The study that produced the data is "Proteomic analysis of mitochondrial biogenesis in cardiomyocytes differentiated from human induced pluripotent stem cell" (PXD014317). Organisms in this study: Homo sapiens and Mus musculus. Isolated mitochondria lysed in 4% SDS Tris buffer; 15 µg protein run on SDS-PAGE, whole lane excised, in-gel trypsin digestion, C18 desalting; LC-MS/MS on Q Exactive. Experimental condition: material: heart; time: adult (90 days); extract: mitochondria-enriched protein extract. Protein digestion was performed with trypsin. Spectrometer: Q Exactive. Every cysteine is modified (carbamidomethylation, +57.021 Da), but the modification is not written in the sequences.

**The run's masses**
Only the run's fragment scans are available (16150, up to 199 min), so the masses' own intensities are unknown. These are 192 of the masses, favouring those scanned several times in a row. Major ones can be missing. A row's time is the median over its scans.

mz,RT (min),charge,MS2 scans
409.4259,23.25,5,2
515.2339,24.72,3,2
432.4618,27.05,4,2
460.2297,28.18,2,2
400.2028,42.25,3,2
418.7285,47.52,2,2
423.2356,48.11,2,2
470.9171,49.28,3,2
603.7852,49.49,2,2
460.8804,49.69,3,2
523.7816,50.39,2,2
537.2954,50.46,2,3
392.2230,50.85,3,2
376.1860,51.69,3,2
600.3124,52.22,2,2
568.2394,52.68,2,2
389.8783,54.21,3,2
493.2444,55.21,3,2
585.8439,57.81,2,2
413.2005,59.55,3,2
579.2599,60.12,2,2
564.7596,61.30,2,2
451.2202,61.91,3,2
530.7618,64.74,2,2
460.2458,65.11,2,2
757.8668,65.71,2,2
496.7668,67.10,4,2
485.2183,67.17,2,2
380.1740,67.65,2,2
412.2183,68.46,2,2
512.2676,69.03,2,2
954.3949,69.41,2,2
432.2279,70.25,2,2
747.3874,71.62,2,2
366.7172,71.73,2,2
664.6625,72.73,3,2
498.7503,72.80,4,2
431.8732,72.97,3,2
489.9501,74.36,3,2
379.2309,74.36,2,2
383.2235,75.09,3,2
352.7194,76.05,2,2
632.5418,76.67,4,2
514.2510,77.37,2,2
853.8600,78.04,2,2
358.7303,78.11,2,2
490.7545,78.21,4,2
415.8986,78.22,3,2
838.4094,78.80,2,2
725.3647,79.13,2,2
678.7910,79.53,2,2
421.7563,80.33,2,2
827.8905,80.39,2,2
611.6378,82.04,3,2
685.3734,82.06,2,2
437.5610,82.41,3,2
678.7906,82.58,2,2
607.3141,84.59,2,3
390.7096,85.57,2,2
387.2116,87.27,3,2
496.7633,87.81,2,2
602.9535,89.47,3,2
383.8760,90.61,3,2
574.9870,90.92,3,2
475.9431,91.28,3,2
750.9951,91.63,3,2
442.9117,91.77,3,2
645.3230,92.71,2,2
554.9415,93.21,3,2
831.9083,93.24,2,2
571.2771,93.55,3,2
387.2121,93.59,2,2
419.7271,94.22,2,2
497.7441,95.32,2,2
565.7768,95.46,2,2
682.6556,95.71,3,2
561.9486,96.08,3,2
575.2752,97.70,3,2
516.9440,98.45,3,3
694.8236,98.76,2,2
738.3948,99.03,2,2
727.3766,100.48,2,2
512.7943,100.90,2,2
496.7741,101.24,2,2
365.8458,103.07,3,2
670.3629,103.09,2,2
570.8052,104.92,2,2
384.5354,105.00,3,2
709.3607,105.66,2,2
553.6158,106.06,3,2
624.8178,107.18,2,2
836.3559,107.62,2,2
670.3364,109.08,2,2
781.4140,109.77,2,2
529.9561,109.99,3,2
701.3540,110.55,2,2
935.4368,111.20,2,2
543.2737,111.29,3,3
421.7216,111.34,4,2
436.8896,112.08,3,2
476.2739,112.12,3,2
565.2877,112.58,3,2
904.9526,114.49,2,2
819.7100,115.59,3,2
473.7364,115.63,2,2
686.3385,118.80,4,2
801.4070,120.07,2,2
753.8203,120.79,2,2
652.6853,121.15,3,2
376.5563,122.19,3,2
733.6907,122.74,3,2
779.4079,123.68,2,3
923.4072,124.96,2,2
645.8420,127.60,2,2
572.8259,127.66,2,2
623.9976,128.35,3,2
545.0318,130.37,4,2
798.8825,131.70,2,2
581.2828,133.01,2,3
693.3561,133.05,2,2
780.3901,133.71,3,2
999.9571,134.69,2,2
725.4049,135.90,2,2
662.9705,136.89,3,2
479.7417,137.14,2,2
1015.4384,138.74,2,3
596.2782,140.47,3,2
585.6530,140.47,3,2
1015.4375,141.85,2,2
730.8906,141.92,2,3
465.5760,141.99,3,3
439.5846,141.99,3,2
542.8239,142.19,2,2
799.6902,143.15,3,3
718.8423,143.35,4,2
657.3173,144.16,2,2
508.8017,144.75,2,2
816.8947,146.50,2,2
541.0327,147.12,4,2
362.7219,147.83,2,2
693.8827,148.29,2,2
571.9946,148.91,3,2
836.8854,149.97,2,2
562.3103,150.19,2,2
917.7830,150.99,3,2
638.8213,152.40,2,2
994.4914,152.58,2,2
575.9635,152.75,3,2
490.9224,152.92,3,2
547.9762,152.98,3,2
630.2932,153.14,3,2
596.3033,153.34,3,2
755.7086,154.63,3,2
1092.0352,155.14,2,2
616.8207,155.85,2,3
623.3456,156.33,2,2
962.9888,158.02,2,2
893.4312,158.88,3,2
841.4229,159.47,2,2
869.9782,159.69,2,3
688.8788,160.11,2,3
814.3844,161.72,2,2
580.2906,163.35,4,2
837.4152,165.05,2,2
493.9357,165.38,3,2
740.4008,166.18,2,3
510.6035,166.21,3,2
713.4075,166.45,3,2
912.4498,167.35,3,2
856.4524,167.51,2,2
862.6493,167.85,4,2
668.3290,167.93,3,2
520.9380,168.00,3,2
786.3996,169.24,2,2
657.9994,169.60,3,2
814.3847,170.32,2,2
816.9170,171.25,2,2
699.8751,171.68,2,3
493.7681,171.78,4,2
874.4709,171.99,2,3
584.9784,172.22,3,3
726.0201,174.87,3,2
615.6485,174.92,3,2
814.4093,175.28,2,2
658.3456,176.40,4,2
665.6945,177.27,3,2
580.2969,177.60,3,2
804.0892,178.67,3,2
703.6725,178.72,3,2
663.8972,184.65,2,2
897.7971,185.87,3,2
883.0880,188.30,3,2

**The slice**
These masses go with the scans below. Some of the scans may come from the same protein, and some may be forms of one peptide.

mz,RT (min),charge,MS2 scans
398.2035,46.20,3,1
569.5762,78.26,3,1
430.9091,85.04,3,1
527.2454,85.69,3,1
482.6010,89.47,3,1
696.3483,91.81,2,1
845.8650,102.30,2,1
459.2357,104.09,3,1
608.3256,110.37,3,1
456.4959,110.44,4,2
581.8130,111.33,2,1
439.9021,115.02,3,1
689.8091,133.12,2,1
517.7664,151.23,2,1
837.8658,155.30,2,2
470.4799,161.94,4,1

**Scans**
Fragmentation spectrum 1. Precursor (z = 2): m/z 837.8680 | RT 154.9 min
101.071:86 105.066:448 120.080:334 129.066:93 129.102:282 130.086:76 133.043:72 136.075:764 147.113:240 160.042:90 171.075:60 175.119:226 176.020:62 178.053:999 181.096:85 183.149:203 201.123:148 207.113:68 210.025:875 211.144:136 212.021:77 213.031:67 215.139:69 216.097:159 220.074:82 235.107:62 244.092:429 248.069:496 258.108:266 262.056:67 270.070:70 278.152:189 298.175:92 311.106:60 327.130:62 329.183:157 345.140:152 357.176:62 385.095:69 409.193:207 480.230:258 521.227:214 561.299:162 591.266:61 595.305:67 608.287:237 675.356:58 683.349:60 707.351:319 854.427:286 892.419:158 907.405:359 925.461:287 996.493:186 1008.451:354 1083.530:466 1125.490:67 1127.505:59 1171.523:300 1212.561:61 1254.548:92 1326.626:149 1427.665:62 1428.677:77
Identified fragments: 147.113: y1+ +K | 278.152: y2+ +M | 409.193: y3+ +M | 480.230: y4+ +A | 608.287: y5+ +Q | 707.351: y6+ +V | 854.427: y7+ +F | 925.461: y8+ +A | 996.493: y9+ +A | 1083.530: y10+ +S | 1212.561: y11+ +E | 1326.626: y12+ +N | 1427.665: y13+ +T | 248.069: b2+ +SC | 129.102: y1-H2O+ | 130.086: y1-NH3+ | 591.266: y5-NH3+ | 220.074: a2+ | 327.130: TNE-H2O internal | 345.140: TNE internal | 101.071: Imm-Q | 120.080: Imm-F | 133.043: Imm-C(cam) | 1428.677: y13+ iso1
Interpretation: SCTNESAAFVQAMMK
Conf.: high
Could also be: none close
Source protein: Carnitine O-palmitoyltransferase 1, muscle isoform (Cpt1b, Q924X2)

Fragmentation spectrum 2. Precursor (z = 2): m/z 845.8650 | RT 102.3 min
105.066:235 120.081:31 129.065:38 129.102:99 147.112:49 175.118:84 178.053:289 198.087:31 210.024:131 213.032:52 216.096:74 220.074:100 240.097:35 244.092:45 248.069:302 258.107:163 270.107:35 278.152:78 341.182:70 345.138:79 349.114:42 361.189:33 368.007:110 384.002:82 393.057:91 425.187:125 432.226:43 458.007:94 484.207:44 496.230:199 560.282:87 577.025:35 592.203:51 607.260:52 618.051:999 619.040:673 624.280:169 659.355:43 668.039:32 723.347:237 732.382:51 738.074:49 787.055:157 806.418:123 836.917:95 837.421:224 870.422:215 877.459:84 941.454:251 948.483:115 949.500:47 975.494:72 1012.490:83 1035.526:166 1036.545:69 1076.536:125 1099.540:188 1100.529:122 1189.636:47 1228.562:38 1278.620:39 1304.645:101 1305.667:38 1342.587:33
Compared with scan 1, the neutral mass is about 15.99 Da heavier. The peaks in common include scan 1's b2+, y1+ and y2+. Shifted by that mass: scan 1's y3+ to 425.187, y4+ to 496.230, y5+ to 624.280, y6+ to 723.347, y7+ to 870.422.
Identified fragments: 147.112: y1+ +K | 278.152: y2+ +M | 425.187: y3+ +M[Oxidation] | 496.230: y4+ +A | 624.280: y5+ +Q | 723.347: y6+ +V | 870.422: y7+ +F | 941.454: y8+ +A | 1012.490: y9+ +A | 1228.562: y11+ +ES | 248.069: b2+ +SC | 349.114: b3+ +T | 592.203: b5+ +NE | 129.102: y1-H2O+ | 361.189: y3-CH4SO+ | 432.226: y4-CH4SO+ | 560.282: y5-CH4SO+ | 607.260: y5-NH3+ | 659.355: y6-CH4SO+ | 806.418: y7-CH4SO+ | 877.459: y8-CH4SO+ | 1035.526: y10-CH4SO+ | 220.074: a2+ | 345.138: TNE internal | 120.081: Imm-F
Interpretation: SCTNESAAFVQAM[Oxidation]MK
Conf.: fairly high
Could also be: SCTNESAAFVQAMM[Oxidation]K [very low]
Source protein: Carnitine O-palmitoyltransferase 1, muscle isoform (Cpt1b, Q924X2)

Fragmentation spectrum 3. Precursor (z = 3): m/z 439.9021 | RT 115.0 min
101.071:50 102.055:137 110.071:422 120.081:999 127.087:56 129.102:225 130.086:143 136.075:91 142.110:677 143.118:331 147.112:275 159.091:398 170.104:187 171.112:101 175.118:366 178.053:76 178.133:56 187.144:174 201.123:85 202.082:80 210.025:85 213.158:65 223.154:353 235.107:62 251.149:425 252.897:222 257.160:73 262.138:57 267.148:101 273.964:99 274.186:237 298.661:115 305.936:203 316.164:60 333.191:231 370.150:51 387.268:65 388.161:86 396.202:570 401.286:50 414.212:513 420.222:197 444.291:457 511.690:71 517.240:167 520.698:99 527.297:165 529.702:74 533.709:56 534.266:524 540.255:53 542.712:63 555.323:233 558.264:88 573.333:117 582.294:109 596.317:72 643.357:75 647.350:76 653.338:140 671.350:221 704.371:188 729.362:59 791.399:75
Identified fragments: 147.112: y1+ +K | 333.191: y2+ +W | 420.222: y3+ +S | 534.266: y4+ +N | 647.350: y5+ +I | 704.371: y6+ +G | 791.399: y7+ +S | 396.202: y7++ | 251.149: b2+ +HI | 414.212: b3+ +Y | 527.297: b4+ +L | 671.350: b6+ +SG | 129.102: y1-H2O+ | 130.086: y1-NH3+ | 316.164: y2-NH3+ | 517.240: y4-NH3+ | 596.317: b5-H2O+ | 298.661: b5-H2O++ | 653.338: b6-H2O+ | 223.154: a2+ | 643.357: a6+ | 143.118: GI-CO internal | 171.112: GI internal | 201.123: LS internal | 202.082: NS internal | 370.150: NSW-H2O internal | 388.161: NSW internal | 110.071: Imm-H | 136.075: Imm-Y | 159.091: Imm-W
Interpretation: HIYLSGINSWK
Conf.: high
Could also be: none close
Source protein: Carnitine O-palmitoyltransferase 1, muscle isoform (Cpt1b, Q924X2)

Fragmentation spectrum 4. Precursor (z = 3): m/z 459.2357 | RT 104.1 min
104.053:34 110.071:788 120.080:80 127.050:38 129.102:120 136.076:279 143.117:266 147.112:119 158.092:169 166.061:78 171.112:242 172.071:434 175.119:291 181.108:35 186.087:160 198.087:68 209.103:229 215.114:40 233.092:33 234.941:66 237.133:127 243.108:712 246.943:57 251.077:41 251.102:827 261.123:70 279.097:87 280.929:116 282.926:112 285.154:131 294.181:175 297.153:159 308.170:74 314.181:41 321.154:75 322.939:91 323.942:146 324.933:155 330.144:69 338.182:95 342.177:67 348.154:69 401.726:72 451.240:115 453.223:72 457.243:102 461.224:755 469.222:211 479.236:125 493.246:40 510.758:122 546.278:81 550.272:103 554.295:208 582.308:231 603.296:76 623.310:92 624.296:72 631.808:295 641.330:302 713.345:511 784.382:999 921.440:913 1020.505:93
Identified fragments: 175.119: y1+ +R | 338.182: y2+ +Y | 469.222: y3+ +M | 582.308: y4+ +I | 713.345: y5+ +M | 784.382: y6+ +A | 921.440: y7+ +H | 461.224: y7++ | 1020.505: y8+ +V | 510.758: y8++ | 546.278: y9++ +A | 603.296: y10++ +N | 631.808: y11++ +G | 171.112: b2+ +LG | 285.154: b3+ +N | 158.092: y1-NH3+ | 321.154: y2-NH3+ | 143.117: a2+ | 172.071: GN internal | 181.108: HA-CO internal | 186.087: NA internal | 209.103: HA internal | 237.133: VH internal | 243.108: GNA internal | 308.170: AVH internal | 342.177: GNAV internal | 453.223: HAMI internal | 104.053: Imm-M | 110.071: Imm-H | 136.076: Imm-Y
Interpretation: LGNAVHAMIMYR
Conf.: high
Could also be: none close
Source protein: Carnitine O-palmitoyltransferase 1, muscle isoform (Cpt1b, Q924X2)

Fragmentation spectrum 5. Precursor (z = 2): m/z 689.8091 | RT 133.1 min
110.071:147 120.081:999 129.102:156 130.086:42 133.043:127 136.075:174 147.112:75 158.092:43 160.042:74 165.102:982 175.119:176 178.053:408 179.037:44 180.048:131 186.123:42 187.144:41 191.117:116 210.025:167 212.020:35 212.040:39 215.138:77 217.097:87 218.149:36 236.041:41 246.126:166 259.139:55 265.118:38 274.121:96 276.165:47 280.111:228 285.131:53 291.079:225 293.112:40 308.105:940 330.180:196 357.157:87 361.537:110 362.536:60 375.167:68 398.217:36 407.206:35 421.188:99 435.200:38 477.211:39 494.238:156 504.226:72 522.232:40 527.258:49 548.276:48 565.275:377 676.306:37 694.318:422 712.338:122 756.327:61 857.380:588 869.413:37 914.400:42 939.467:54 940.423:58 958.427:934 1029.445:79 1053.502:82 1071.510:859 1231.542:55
Identified fragments: 175.119: y1+ +R | 276.165: y2+ +T | 407.206: y3+ +M | 494.238: y4+ +S | 565.275: y5+ +A | 694.318: y6+ +E | 857.380: y7+ +Y | 958.427: y8+ +T | 1071.510: y9+ +L | 1231.542: y10+ +C | 308.105: b2+ +FC | 421.188: b3+ +L | 522.232: b4+ +T | 158.092: y1-NH3+ | 259.139: y2-NH3+ | 477.211: y4-NH3+ | 676.306: y6-H2O+ | 940.423: y8-H2O+ | 1053.502: y9-H2O+ | 527.258: y9-H2O++ | 504.226: b4-H2O+ | 280.111: a2+ | 187.144: LT-CO internal | 215.138: LT internal | 246.126: CL-CO internal | 265.118: TY internal | 274.121: CL internal | 293.112: YE internal | 357.157: CLT-H2O internal | 375.167: CLT internal | 120.081: Imm-F | 133.043: Imm-C(cam) | 136.075: Imm-Y
Interpretation: FCLTYEASMTR
Conf.: high
Could also be: none close
Source protein: Carnitine O-palmitoyltransferase 1, muscle isoform (Cpt1b, Q924X2) (or a close relative)
Further peaks fit a co-eluting peptide: HFIEQGINVCLCQSYAK, 3+, precursor 689.66. Ions: 147.112: y1+ | 218.149: y2+ | 285.131: b2+ | 398.217: b3+ | 712.338: b6+ | 756.327: y6+ | 869.413: y7+ | 939.467: b8+ | 1029.445: y8+

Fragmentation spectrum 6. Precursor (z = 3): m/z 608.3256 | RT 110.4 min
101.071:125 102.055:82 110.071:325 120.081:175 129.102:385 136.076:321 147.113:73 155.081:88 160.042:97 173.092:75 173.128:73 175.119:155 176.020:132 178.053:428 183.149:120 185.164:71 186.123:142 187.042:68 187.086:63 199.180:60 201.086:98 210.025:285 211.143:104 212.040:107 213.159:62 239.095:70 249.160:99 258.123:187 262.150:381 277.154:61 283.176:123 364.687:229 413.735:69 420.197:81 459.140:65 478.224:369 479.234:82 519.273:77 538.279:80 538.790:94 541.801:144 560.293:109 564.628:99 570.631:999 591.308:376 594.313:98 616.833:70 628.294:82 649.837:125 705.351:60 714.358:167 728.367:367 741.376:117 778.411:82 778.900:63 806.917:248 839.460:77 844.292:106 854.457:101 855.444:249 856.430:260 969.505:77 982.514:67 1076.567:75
Identified fragments: 175.119: y1+ +R | 262.150: y2+ +S | 478.224: y4+ +SE | 591.308: y5+ +L | 728.367: y6+ +H | 364.687: y6++ | 856.430: y7+ +Q | 969.505: y8+ +L | 541.801: y9++ +L | 649.837: y11++ +TD | 714.358: y12++ +E | 778.411: y13++ +K | 519.273: y13+++ | 806.917: y14++ +G | 538.279: y14+++ | 855.444: y15++ +P | 570.631: y15+++ | 211.143: b2+ +IP | 741.376: b7+ | 854.457: b8+ +L | 616.833: b11++ +LQH | 705.351: y12-H2O++ | 183.149: a2+ | 155.081: PG internal | 186.123: GK internal | 283.176: PGK internal | 628.294: PGKETD internal | 101.071: Imm-Q | 102.055: Imm-E | 110.071: Imm-H
Interpretation: IPGKETDLLQHLSESR
Conf.: high
Could also be: none close
Source protein: Carnitine O-palmitoyltransferase 1, muscle isoform (Cpt1b, Q924X2)

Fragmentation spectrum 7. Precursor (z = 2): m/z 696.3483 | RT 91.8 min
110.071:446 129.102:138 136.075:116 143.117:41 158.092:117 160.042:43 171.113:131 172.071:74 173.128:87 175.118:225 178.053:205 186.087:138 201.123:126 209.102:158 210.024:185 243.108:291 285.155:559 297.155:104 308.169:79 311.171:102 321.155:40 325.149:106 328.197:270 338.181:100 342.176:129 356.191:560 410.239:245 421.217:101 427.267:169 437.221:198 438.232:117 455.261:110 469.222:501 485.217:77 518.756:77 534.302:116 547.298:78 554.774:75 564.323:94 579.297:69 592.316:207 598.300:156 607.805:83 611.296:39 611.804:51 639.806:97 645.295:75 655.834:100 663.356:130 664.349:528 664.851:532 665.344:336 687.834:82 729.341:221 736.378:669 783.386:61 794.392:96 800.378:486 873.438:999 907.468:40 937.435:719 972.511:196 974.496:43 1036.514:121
Against scan 4, this peptide measures about 16.00 Da heavier. The peaks in common include scan 4's b2+, b3+, y1+ and y2+. Moved by the same mass: scan 4's y3+ to 485.217, y4+ to 598.300, y5+ to 729.341, y6+ to 800.378, y7+ to 937.435.
Identified fragments: 175.118: y1+ +R | 338.181: y2+ +Y | 485.217: y3+ +M[Oxidation] | 598.300: y4+ +I | 729.341: y5+ +M | 800.378: y6+ +A | 937.435: y7+ +H | 469.222: y7++ | 1036.514: y8+ +V | 518.756: y8++ | 611.296: y10++ +NA | 639.806: y11++ +G | 171.113: b2+ +LG | 285.155: b3+ +N | 356.191: b4+ +A | 455.261: b5+ +V | 592.316: b6+ +H | 663.356: b7+ +A | 794.392: b8+ +M | 158.092: y1-NH3+ | 321.155: y2-NH3+ | 421.217: y3-CH4SO+ | 534.302: y4-CH4SO+ | 665.344: y5-CH4SO+ | 736.378: y6-CH4SO+ | 873.438: y7-CH4SO+ | 437.221: y7-CH4SO++ | 972.511: y8-CH4SO+ | 579.297: y10-CH4SO++ | 607.805: y11-CH4SO++ | 438.232: b5-NH3+ | 143.117: a2+ | 328.197: a4+ | 427.267: a5+ | 564.323: a6+ | 664.349: parent-CH4SO++ | 687.834: parent-NH3++ | 172.071: GN internal | 186.087: NA internal | 209.102: HA internal | 243.108: GNA internal | 308.169: AVH internal | 342.176: GNAV internal | 110.071: Imm-H | 136.075: Imm-Y | 611.804: y10++ iso1 | 664.851: parent-CH4SO++ iso1
Interpretation: LGNAVHAMIM[Oxidation]YR
Conf.: high
Could also be: none close
Source protein: Carnitine O-palmitoyltransferase 1, muscle isoform (Cpt1b, Q924X2)

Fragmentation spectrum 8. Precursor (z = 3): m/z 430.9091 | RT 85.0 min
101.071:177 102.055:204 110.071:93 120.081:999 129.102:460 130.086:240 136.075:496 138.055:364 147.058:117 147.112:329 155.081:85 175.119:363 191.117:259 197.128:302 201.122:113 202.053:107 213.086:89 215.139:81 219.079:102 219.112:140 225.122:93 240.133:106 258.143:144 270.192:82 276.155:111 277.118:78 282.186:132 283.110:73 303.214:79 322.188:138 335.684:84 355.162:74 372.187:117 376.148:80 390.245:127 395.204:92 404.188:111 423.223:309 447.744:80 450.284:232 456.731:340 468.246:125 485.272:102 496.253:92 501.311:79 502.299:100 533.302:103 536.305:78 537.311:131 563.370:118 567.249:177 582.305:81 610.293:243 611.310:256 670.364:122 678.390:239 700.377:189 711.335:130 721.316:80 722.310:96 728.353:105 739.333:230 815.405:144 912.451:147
Identified fragments: 147.112: y1+ +K | 303.214: y2+ +R | 450.284: y3+ +F | 563.370: y4+ +L | 282.186: y4++ | 678.390: y5+ +D | 372.187: b3+ +KQD | 485.272: b4+ +L | 728.353: b6+ +QD | 129.102: y1-H2O+ | 130.086: y1-NH3+ | 240.133: b2-NH3+ | 120.081: b2-H2O++ | 355.162: b3-NH3+ | 468.246: b4-NH3+ | 711.335: b6-NH3+ | 101.071: Imm-Q
Interpretation: KQDLQDLFRK
Conf.: high
Could also be: none close
Source protein: Carnitine O-palmitoyltransferase 1, muscle isoform (Cpt1b, Q924X2)

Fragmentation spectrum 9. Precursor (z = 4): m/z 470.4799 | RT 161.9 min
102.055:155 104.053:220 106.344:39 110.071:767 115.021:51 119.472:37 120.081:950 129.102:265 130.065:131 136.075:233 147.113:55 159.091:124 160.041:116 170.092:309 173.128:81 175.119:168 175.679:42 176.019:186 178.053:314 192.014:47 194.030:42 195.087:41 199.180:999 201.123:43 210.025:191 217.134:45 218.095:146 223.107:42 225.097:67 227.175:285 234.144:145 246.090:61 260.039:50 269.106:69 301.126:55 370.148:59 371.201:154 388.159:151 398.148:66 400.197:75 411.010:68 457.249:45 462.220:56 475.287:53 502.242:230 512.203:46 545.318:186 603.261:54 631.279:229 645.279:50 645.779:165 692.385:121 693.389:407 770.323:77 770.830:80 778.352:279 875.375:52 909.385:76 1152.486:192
Identified fragments: 147.113: y1+ +K | 234.144: y2+ +S | 371.201: y3+ +H | 502.242: y4+ +M | 631.279: y5+ +E | 778.352: y6+ +F | 909.385: y7+ +M | 1152.486: y9+ +GW | 645.279: y10++ +H | 770.323: y12++ +SY | 227.175: b2+ +LL | 129.102: y1-H2O+ | 199.180: a2+ | 173.128: LS-CO internal | 195.087: HG internal | 201.123: LS internal | 225.097: HS internal | 269.106: MH internal | 301.126: YH internal | 370.148: SYH-H2O internal | 388.159: SYH internal | 398.148: EMH internal | 512.203: HGWM internal | 102.055: Imm-E | 104.053: Imm-M | 110.071: Imm-H | 120.081: Imm-F | 136.075: Imm-Y | 159.091: Imm-W | 770.830: y12++ iso1
Interpretation: LLLSYHGWMFEMHSK
Conf.: high
Could also be: none close
Source protein: Carnitine O-palmitoyltransferase 1, muscle isoform (Cpt1b, Q924X2)

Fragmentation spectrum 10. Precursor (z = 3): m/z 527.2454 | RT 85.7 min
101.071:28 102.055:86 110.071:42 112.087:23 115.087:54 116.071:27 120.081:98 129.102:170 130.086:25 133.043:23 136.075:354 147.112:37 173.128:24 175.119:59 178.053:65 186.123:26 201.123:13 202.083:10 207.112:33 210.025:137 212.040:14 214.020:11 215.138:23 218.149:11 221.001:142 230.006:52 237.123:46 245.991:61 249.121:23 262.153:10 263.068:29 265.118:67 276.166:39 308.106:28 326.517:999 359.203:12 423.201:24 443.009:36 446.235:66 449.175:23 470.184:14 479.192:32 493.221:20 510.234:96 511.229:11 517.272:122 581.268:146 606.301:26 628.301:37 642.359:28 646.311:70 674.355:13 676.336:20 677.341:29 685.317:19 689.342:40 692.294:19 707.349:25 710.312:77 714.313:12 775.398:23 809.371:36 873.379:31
Identified fragments: 175.119: y1+ +R | 276.166: y2+ +T | 423.201: y3+ +M[Oxidation] | 510.234: y4+ +S | 581.268: y5+ +A | 710.312: y6+ +E | 873.379: y7+ +Y | 186.123: b2+ +GK | 493.221: b4+ +FC | 606.301: b5+ +L | 707.349: b6+ +T | 359.203: y3-CH4SO+ | 446.235: y4-CH4SO+ | 517.272: y5-CH4SO+ | 646.311: y6-CH4SO+ | 692.294: y6-H2O+ | 809.371: y7-CH4SO+ | 689.342: b6-H2O+ | 102.055: Imm-E | 112.087: Imm-R-NH3 | 120.081: Imm-F | 133.043: Imm-C(cam) | 136.075: Imm-Y
Interpretation: GKFCLTYEASM[Oxidation]TR
Conf.: high
Could also be: none close
Source protein: Carnitine O-palmitoyltransferase 1, muscle isoform (Cpt1b, Q924X2) (or a close relative)

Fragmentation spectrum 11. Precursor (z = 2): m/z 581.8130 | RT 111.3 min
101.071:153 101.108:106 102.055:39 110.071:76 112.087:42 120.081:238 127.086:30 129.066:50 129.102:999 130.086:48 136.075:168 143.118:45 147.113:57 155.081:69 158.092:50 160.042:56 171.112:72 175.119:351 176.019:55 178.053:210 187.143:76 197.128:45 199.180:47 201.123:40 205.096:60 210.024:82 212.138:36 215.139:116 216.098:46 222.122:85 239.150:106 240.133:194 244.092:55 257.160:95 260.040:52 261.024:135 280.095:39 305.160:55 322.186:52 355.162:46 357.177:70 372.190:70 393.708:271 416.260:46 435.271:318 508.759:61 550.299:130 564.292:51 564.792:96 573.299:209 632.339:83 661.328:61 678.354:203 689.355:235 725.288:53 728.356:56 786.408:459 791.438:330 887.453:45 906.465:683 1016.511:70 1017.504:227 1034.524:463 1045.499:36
Compared with scan 8, this peptide measures about 128.09 Da lighter. The peaks in common include that scan's b3+ and b6+. Shifted by that mass: that scan's y2+ to 175.119 (y1+ here), y3+ to 322.186 (y2+ here), y4+ to 435.271 (y3+ here), y5+ to 550.299 (y4+ here).
Identified fragments: 175.119: y1+ +R | 322.186: y2+ +F | 435.271: y3+ +L | 550.299: y4+ +D | 678.354: y5+ +Q | 791.438: y6+ +L | 906.465: y7+ +D | 1034.524: y8+ +Q | 257.160: b2+ +KQ | 372.190: b3+ +D | 728.356: b6+ +LQD | 158.092: y1-NH3+ | 305.160: y2-NH3+ | 661.328: y5-NH3+ | 1016.511: y8-H2O+ | 1017.504: y8-NH3+ | 508.759: y8-H2O++ | 239.150: b2-H2O+ | 240.133: b2-NH3+ | 355.162: b3-NH3+ | 101.108: a1+ | 573.299: parent-NH3++ | 216.098: QD-CO internal | 244.092: QD internal | 357.177: QDL internal | 101.071: Imm-Q | 112.087: Imm-R-NH3 | 120.081: Imm-F
Interpretation: KQDLQDLFR
Conf.: high
Could also be: none close
Source protein: Carnitine O-palmitoyltransferase 1, muscle isoform (Cpt1b, Q924X2)

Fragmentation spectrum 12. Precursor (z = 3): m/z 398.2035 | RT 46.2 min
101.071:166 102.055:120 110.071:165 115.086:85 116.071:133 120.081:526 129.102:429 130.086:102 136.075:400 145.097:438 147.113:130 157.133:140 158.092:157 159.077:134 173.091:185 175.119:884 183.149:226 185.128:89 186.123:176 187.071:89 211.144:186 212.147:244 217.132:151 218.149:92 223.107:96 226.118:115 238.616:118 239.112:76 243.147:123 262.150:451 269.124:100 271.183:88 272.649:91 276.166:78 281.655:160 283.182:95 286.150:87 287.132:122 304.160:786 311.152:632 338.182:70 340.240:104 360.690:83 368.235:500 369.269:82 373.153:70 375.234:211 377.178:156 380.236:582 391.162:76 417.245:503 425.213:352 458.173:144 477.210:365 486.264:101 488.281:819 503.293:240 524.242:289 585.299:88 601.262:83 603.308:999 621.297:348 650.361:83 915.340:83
Identified fragments: 175.119: y1+ +R | 304.160: y2+ +E | 417.245: y3+ +I | 488.281: y4+ +A | 603.308: y5+ +D | 243.147: b2+ +NK | 477.210: b4+ +M[Oxidation]S | 239.112: b4++ | 158.092: y1-NH3+ | 286.150: y2-H2O+ | 287.132: y2-NH3+ | 585.299: y5-H2O+ | 226.118: b2-NH3+ | 373.153: b3-NH3+ | 102.055: Imm-E
Interpretation: NKM[Oxidation]SLDAIER
Conf.: high
Could also be: none close
Source protein: Carnitine O-palmitoyltransferase 1, muscle isoform (Cpt1b, Q924X2)

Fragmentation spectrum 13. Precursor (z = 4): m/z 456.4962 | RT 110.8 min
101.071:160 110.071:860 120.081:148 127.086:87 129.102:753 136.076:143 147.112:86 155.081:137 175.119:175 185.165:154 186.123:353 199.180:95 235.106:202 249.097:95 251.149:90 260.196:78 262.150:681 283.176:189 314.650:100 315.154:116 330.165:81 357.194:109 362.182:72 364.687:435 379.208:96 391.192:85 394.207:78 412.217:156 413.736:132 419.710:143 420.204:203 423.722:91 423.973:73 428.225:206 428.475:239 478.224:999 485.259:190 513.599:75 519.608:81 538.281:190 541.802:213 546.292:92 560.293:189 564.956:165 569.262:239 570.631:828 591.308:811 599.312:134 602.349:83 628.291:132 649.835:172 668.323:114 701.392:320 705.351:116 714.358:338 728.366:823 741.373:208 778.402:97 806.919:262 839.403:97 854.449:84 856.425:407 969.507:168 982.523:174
The same neutral mass as scan 6, in a different charge state and at about the same time. Recurring here: scan 6's y8+, y9++, y11++, y12++, y13++, y14++, y14+++ and y15+++.
Identified fragments: 175.119: y1+ +R | 262.150: y2+ +S | 391.192: y3+ +E | 478.224: y4+ +S | 591.308: y5+ +L | 728.366: y6+ +H | 364.687: y6++ | 856.425: y7+ +Q | 969.507: y8+ +L | 485.259: y8++ | 541.802: y9++ +L | 599.312: y10++ +D | 649.835: y11++ +T | 714.358: y12++ +E | 778.402: y13++ +K | 806.919: y14++ +G | 538.281: y14+++ | 570.631: y15+++ +P | 428.225: y15++++ | 741.373: b7+ | 839.403: y7-NH3+ | 419.710: y7-H2O++ | 420.204: y7-NH3++ | 705.351: y12-H2O++ | 362.182: b7-H2O++ | 127.086: PG-CO internal | 155.081: PG internal | 186.123: GK internal | 251.149: HL internal | 283.176: PGK internal | 330.165: TDL internal | 379.208: LQH internal | 412.217: PGKE internal | 628.291: PGKETD internal | 101.071: Imm-Q | 110.071: Imm-H | 428.475: y15++++ iso1
Interpretation: IPGKETDLLQHLSESR
Conf.: high
Could also be: none close
Source protein: Carnitine O-palmitoyltransferase 1, muscle isoform (Cpt1b, Q924X2)

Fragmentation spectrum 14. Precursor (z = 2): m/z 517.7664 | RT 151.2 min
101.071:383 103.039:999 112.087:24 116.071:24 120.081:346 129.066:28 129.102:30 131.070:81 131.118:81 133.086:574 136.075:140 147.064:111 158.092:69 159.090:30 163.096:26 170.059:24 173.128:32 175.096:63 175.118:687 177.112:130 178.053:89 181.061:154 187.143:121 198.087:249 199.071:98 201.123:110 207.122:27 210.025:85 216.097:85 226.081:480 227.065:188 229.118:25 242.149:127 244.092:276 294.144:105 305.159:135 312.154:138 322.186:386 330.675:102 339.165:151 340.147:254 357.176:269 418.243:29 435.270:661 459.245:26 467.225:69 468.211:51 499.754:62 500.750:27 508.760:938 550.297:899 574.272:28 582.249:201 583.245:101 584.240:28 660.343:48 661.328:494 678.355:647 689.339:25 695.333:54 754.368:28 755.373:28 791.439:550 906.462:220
Against scan 11, this peptide measures about 128.09 Da lighter. The peaks in common include that scan's y1+, y2+, y3+, y4+, y5+, y6+ and y7+. Moved by the same mass: scan 11's b3+ to 244.092 (b2+ here).
Identified fragments: 175.118: y1+ +R | 322.186: y2+ +F | 435.270: y3+ +L | 550.297: y4+ +D | 678.355: y5+ +Q | 791.439: y6+ +L | 906.462: y7+ +D | 244.092: b2+ +QD | 357.176: b3+ +L | 158.092: y1-NH3+ | 305.159: y2-NH3+ | 418.243: y3-NH3+ | 660.343: y5-H2O+ | 661.328: y5-NH3+ | 330.675: y5-H2O++ | 226.081: b2-H2O+ | 227.065: b2-NH3+ | 339.165: b3-H2O+ | 340.147: b3-NH3+ | 467.225: b4-H2O+ | 468.211: b4-NH3+ | 582.249: b5-H2O+ | 695.333: b6-H2O+ | 101.071: a1+ | 216.097: a2+ | 508.760: parent-H2O++ | 201.123: DL-CO internal | 229.118: DL internal | 242.149: LQ internal | 112.087: Imm-R-NH3 | 120.081: Imm-F
Interpretation: QDLQDLFR
Conf.: high
Could also be: none close
Source protein: Carnitine O-palmitoyltransferase 1, muscle isoform (Cpt1b, Q924X2)

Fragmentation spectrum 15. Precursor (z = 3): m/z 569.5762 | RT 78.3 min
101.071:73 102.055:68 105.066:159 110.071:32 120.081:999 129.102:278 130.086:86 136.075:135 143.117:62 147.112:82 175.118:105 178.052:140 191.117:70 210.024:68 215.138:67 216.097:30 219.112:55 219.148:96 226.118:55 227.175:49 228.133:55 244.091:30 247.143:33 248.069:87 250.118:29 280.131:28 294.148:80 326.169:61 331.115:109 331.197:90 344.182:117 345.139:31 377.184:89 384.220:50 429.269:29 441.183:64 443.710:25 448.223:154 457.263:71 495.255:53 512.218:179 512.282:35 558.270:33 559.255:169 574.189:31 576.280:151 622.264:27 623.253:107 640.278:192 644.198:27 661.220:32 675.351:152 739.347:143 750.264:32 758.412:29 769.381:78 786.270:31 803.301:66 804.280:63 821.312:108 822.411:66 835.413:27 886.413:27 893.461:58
Compared with scan 2, this peptide measures about 15.99 Da heavier. The peaks in common include that scan's b2+ and y1+. Moved by the same mass: that scan's y2+ to 294.148, y3+ to 441.183, y4+ to 512.218, y5+ to 640.278, y6+ to 739.347.
Identified fragments: 147.112: y1+ +K | 294.148: y2+ +M[Oxidation] | 441.183: y3+ +M[Oxidation] | 512.218: y4+ +A | 640.278: y5+ +Q | 739.347: y6+ +V | 886.413: y7+ +F | 443.710: y7++ | 558.270: y10++ +SAA | 248.069: b2+ +SC | 750.264: b7+ | 821.312: b8+ +A | 129.102: y1-H2O+ | 130.086: y1-NH3+ | 377.184: y3-CH4SO+ | 448.223: y4-CH4SO+ | 576.280: y5-CH4SO+ | 623.253: y5-NH3+ | 675.351: y6-CH4SO+ | 822.411: y7-CH4SO+ | 574.189: b5-H2O+ | 661.220: b6-H2O+ | 803.301: b8-H2O+ | 804.280: b8-NH3+ | 191.117: AF-CO internal | 216.097: TN internal | 219.112: AF internal | 219.148: FV-CO internal | 228.133: VQ internal | 244.091: NE internal | 247.143: FV internal | 345.139: TNE internal | 101.071: Imm-Q | 102.055: Imm-E | 120.081: Imm-F
Interpretation: SCTNESAAFVQAM[Oxidation]M[Oxidation]K
Conf.: high
Could also be: none close
Source protein: Carnitine O-palmitoyltransferase 1, muscle isoform (Cpt1b, Q924X2)

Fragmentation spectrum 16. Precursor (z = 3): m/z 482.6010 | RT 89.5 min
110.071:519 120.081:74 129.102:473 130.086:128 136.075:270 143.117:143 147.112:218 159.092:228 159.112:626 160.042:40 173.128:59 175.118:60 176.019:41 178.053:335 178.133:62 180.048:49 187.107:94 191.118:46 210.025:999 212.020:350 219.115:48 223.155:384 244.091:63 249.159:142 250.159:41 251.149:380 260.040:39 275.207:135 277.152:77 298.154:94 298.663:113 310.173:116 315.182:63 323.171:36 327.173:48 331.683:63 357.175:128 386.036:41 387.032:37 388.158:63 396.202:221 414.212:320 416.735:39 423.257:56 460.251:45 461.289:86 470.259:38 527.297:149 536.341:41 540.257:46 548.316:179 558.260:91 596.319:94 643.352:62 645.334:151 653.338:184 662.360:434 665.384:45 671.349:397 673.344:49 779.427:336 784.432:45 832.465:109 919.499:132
Against scan 3, the neutral mass is about 128.10 Da heavier. Recurring here: that scan's b2+, b3+, b4+, b6+ and y1+. Moved by the same mass: that scan's y2+ to 461.289 (y3+ here), y3+ to 548.316 (y4+ here), y4+ to 662.360 (y5+ here), y6+ to 832.465 (y7+ here), y7+ to 919.499 (y8+ here).
Identified fragments: 147.112: y1+ +K | 275.207: y2+ +K | 461.289: y3+ +W | 548.316: y4+ +S | 662.360: y5+ +N | 331.683: y5++ | 832.465: y7+ +GI | 416.735: y7++ | 919.499: y8+ +S | 460.251: y8++ | 251.149: b2+ +HI | 414.212: b3+ +Y | 527.297: b4+ +L | 671.349: b6+ +SG | 784.432: b7+ +I | 129.102: y1-H2O+ | 130.086: y1-NH3+ | 645.334: y5-NH3+ | 323.171: y5-NH3++ | 396.202: b3-H2O+ | 596.319: b5-H2O+ | 298.663: b5-H2O++ | 653.338: b6-H2O+ | 327.173: b6-H2O++ | 223.155: a2+ | 643.352: a6+ | 249.159: IY-CO internal | 277.152: IY internal | 315.182: WK internal | 388.158: NSW internal | 110.071: Imm-H | 136.075: Imm-Y | 159.092: Imm-W
Interpretation: HIYLSGINSWKK
Conf.: high
Could also be: none close
Source protein: Carnitine O-palmitoyltransferase 1, muscle isoform (Cpt1b, Q924X2)

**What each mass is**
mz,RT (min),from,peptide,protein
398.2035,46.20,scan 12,NKM[Oxidation]SLDAIER,Cpt1b
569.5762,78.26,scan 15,SCTNESAAFVQAM[Oxidation]M[Oxidation]K,Cpt1b
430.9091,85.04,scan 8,KQDLQDLFRK,Cpt1b
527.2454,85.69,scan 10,GKFCLTYEASM[Oxidation]TR,Cpt1b (or a close relative)
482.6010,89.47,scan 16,HIYLSGINSWKK,Cpt1b
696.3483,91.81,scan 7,LGNAVHAMIM[Oxidation]YR,Cpt1b
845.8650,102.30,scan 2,SCTNESAAFVQAM[Oxidation]MK (site uncertain),Cpt1b
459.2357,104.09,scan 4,LGNAVHAMIMYR,Cpt1b
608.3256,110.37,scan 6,IPGKETDLLQHLSESR,Cpt1b
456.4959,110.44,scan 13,IPGKETDLLQHLSESR,Cpt1b
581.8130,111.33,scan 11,KQDLQDLFR,Cpt1b
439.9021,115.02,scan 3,HIYLSGINSWK,Cpt1b
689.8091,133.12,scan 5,FCLTYEASMTR,Cpt1b (or a close relative)
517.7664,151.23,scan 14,QDLQDLFR,Cpt1b
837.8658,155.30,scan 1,SCTNESAAFVQAMMK,Cpt1b
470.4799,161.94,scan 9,LLLSYHGWMFEMHSK,Cpt1b

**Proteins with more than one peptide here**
- Scans 1, 2, 3, 4, 5, 6, 7, 8, 9, 10, 11, 12, 13, 14, 15 and 16: 12 peptides of Carnitine O-palmitoyltransferase 1, muscle isoform (Cpt1b, Q924X2). These scans cover residues 30-41, 130-144, 274-285, 318-333, 405-414, 583-595, 607-621 and 626-635 of its 772 residues. 2 of the peptides could also come from a close relative.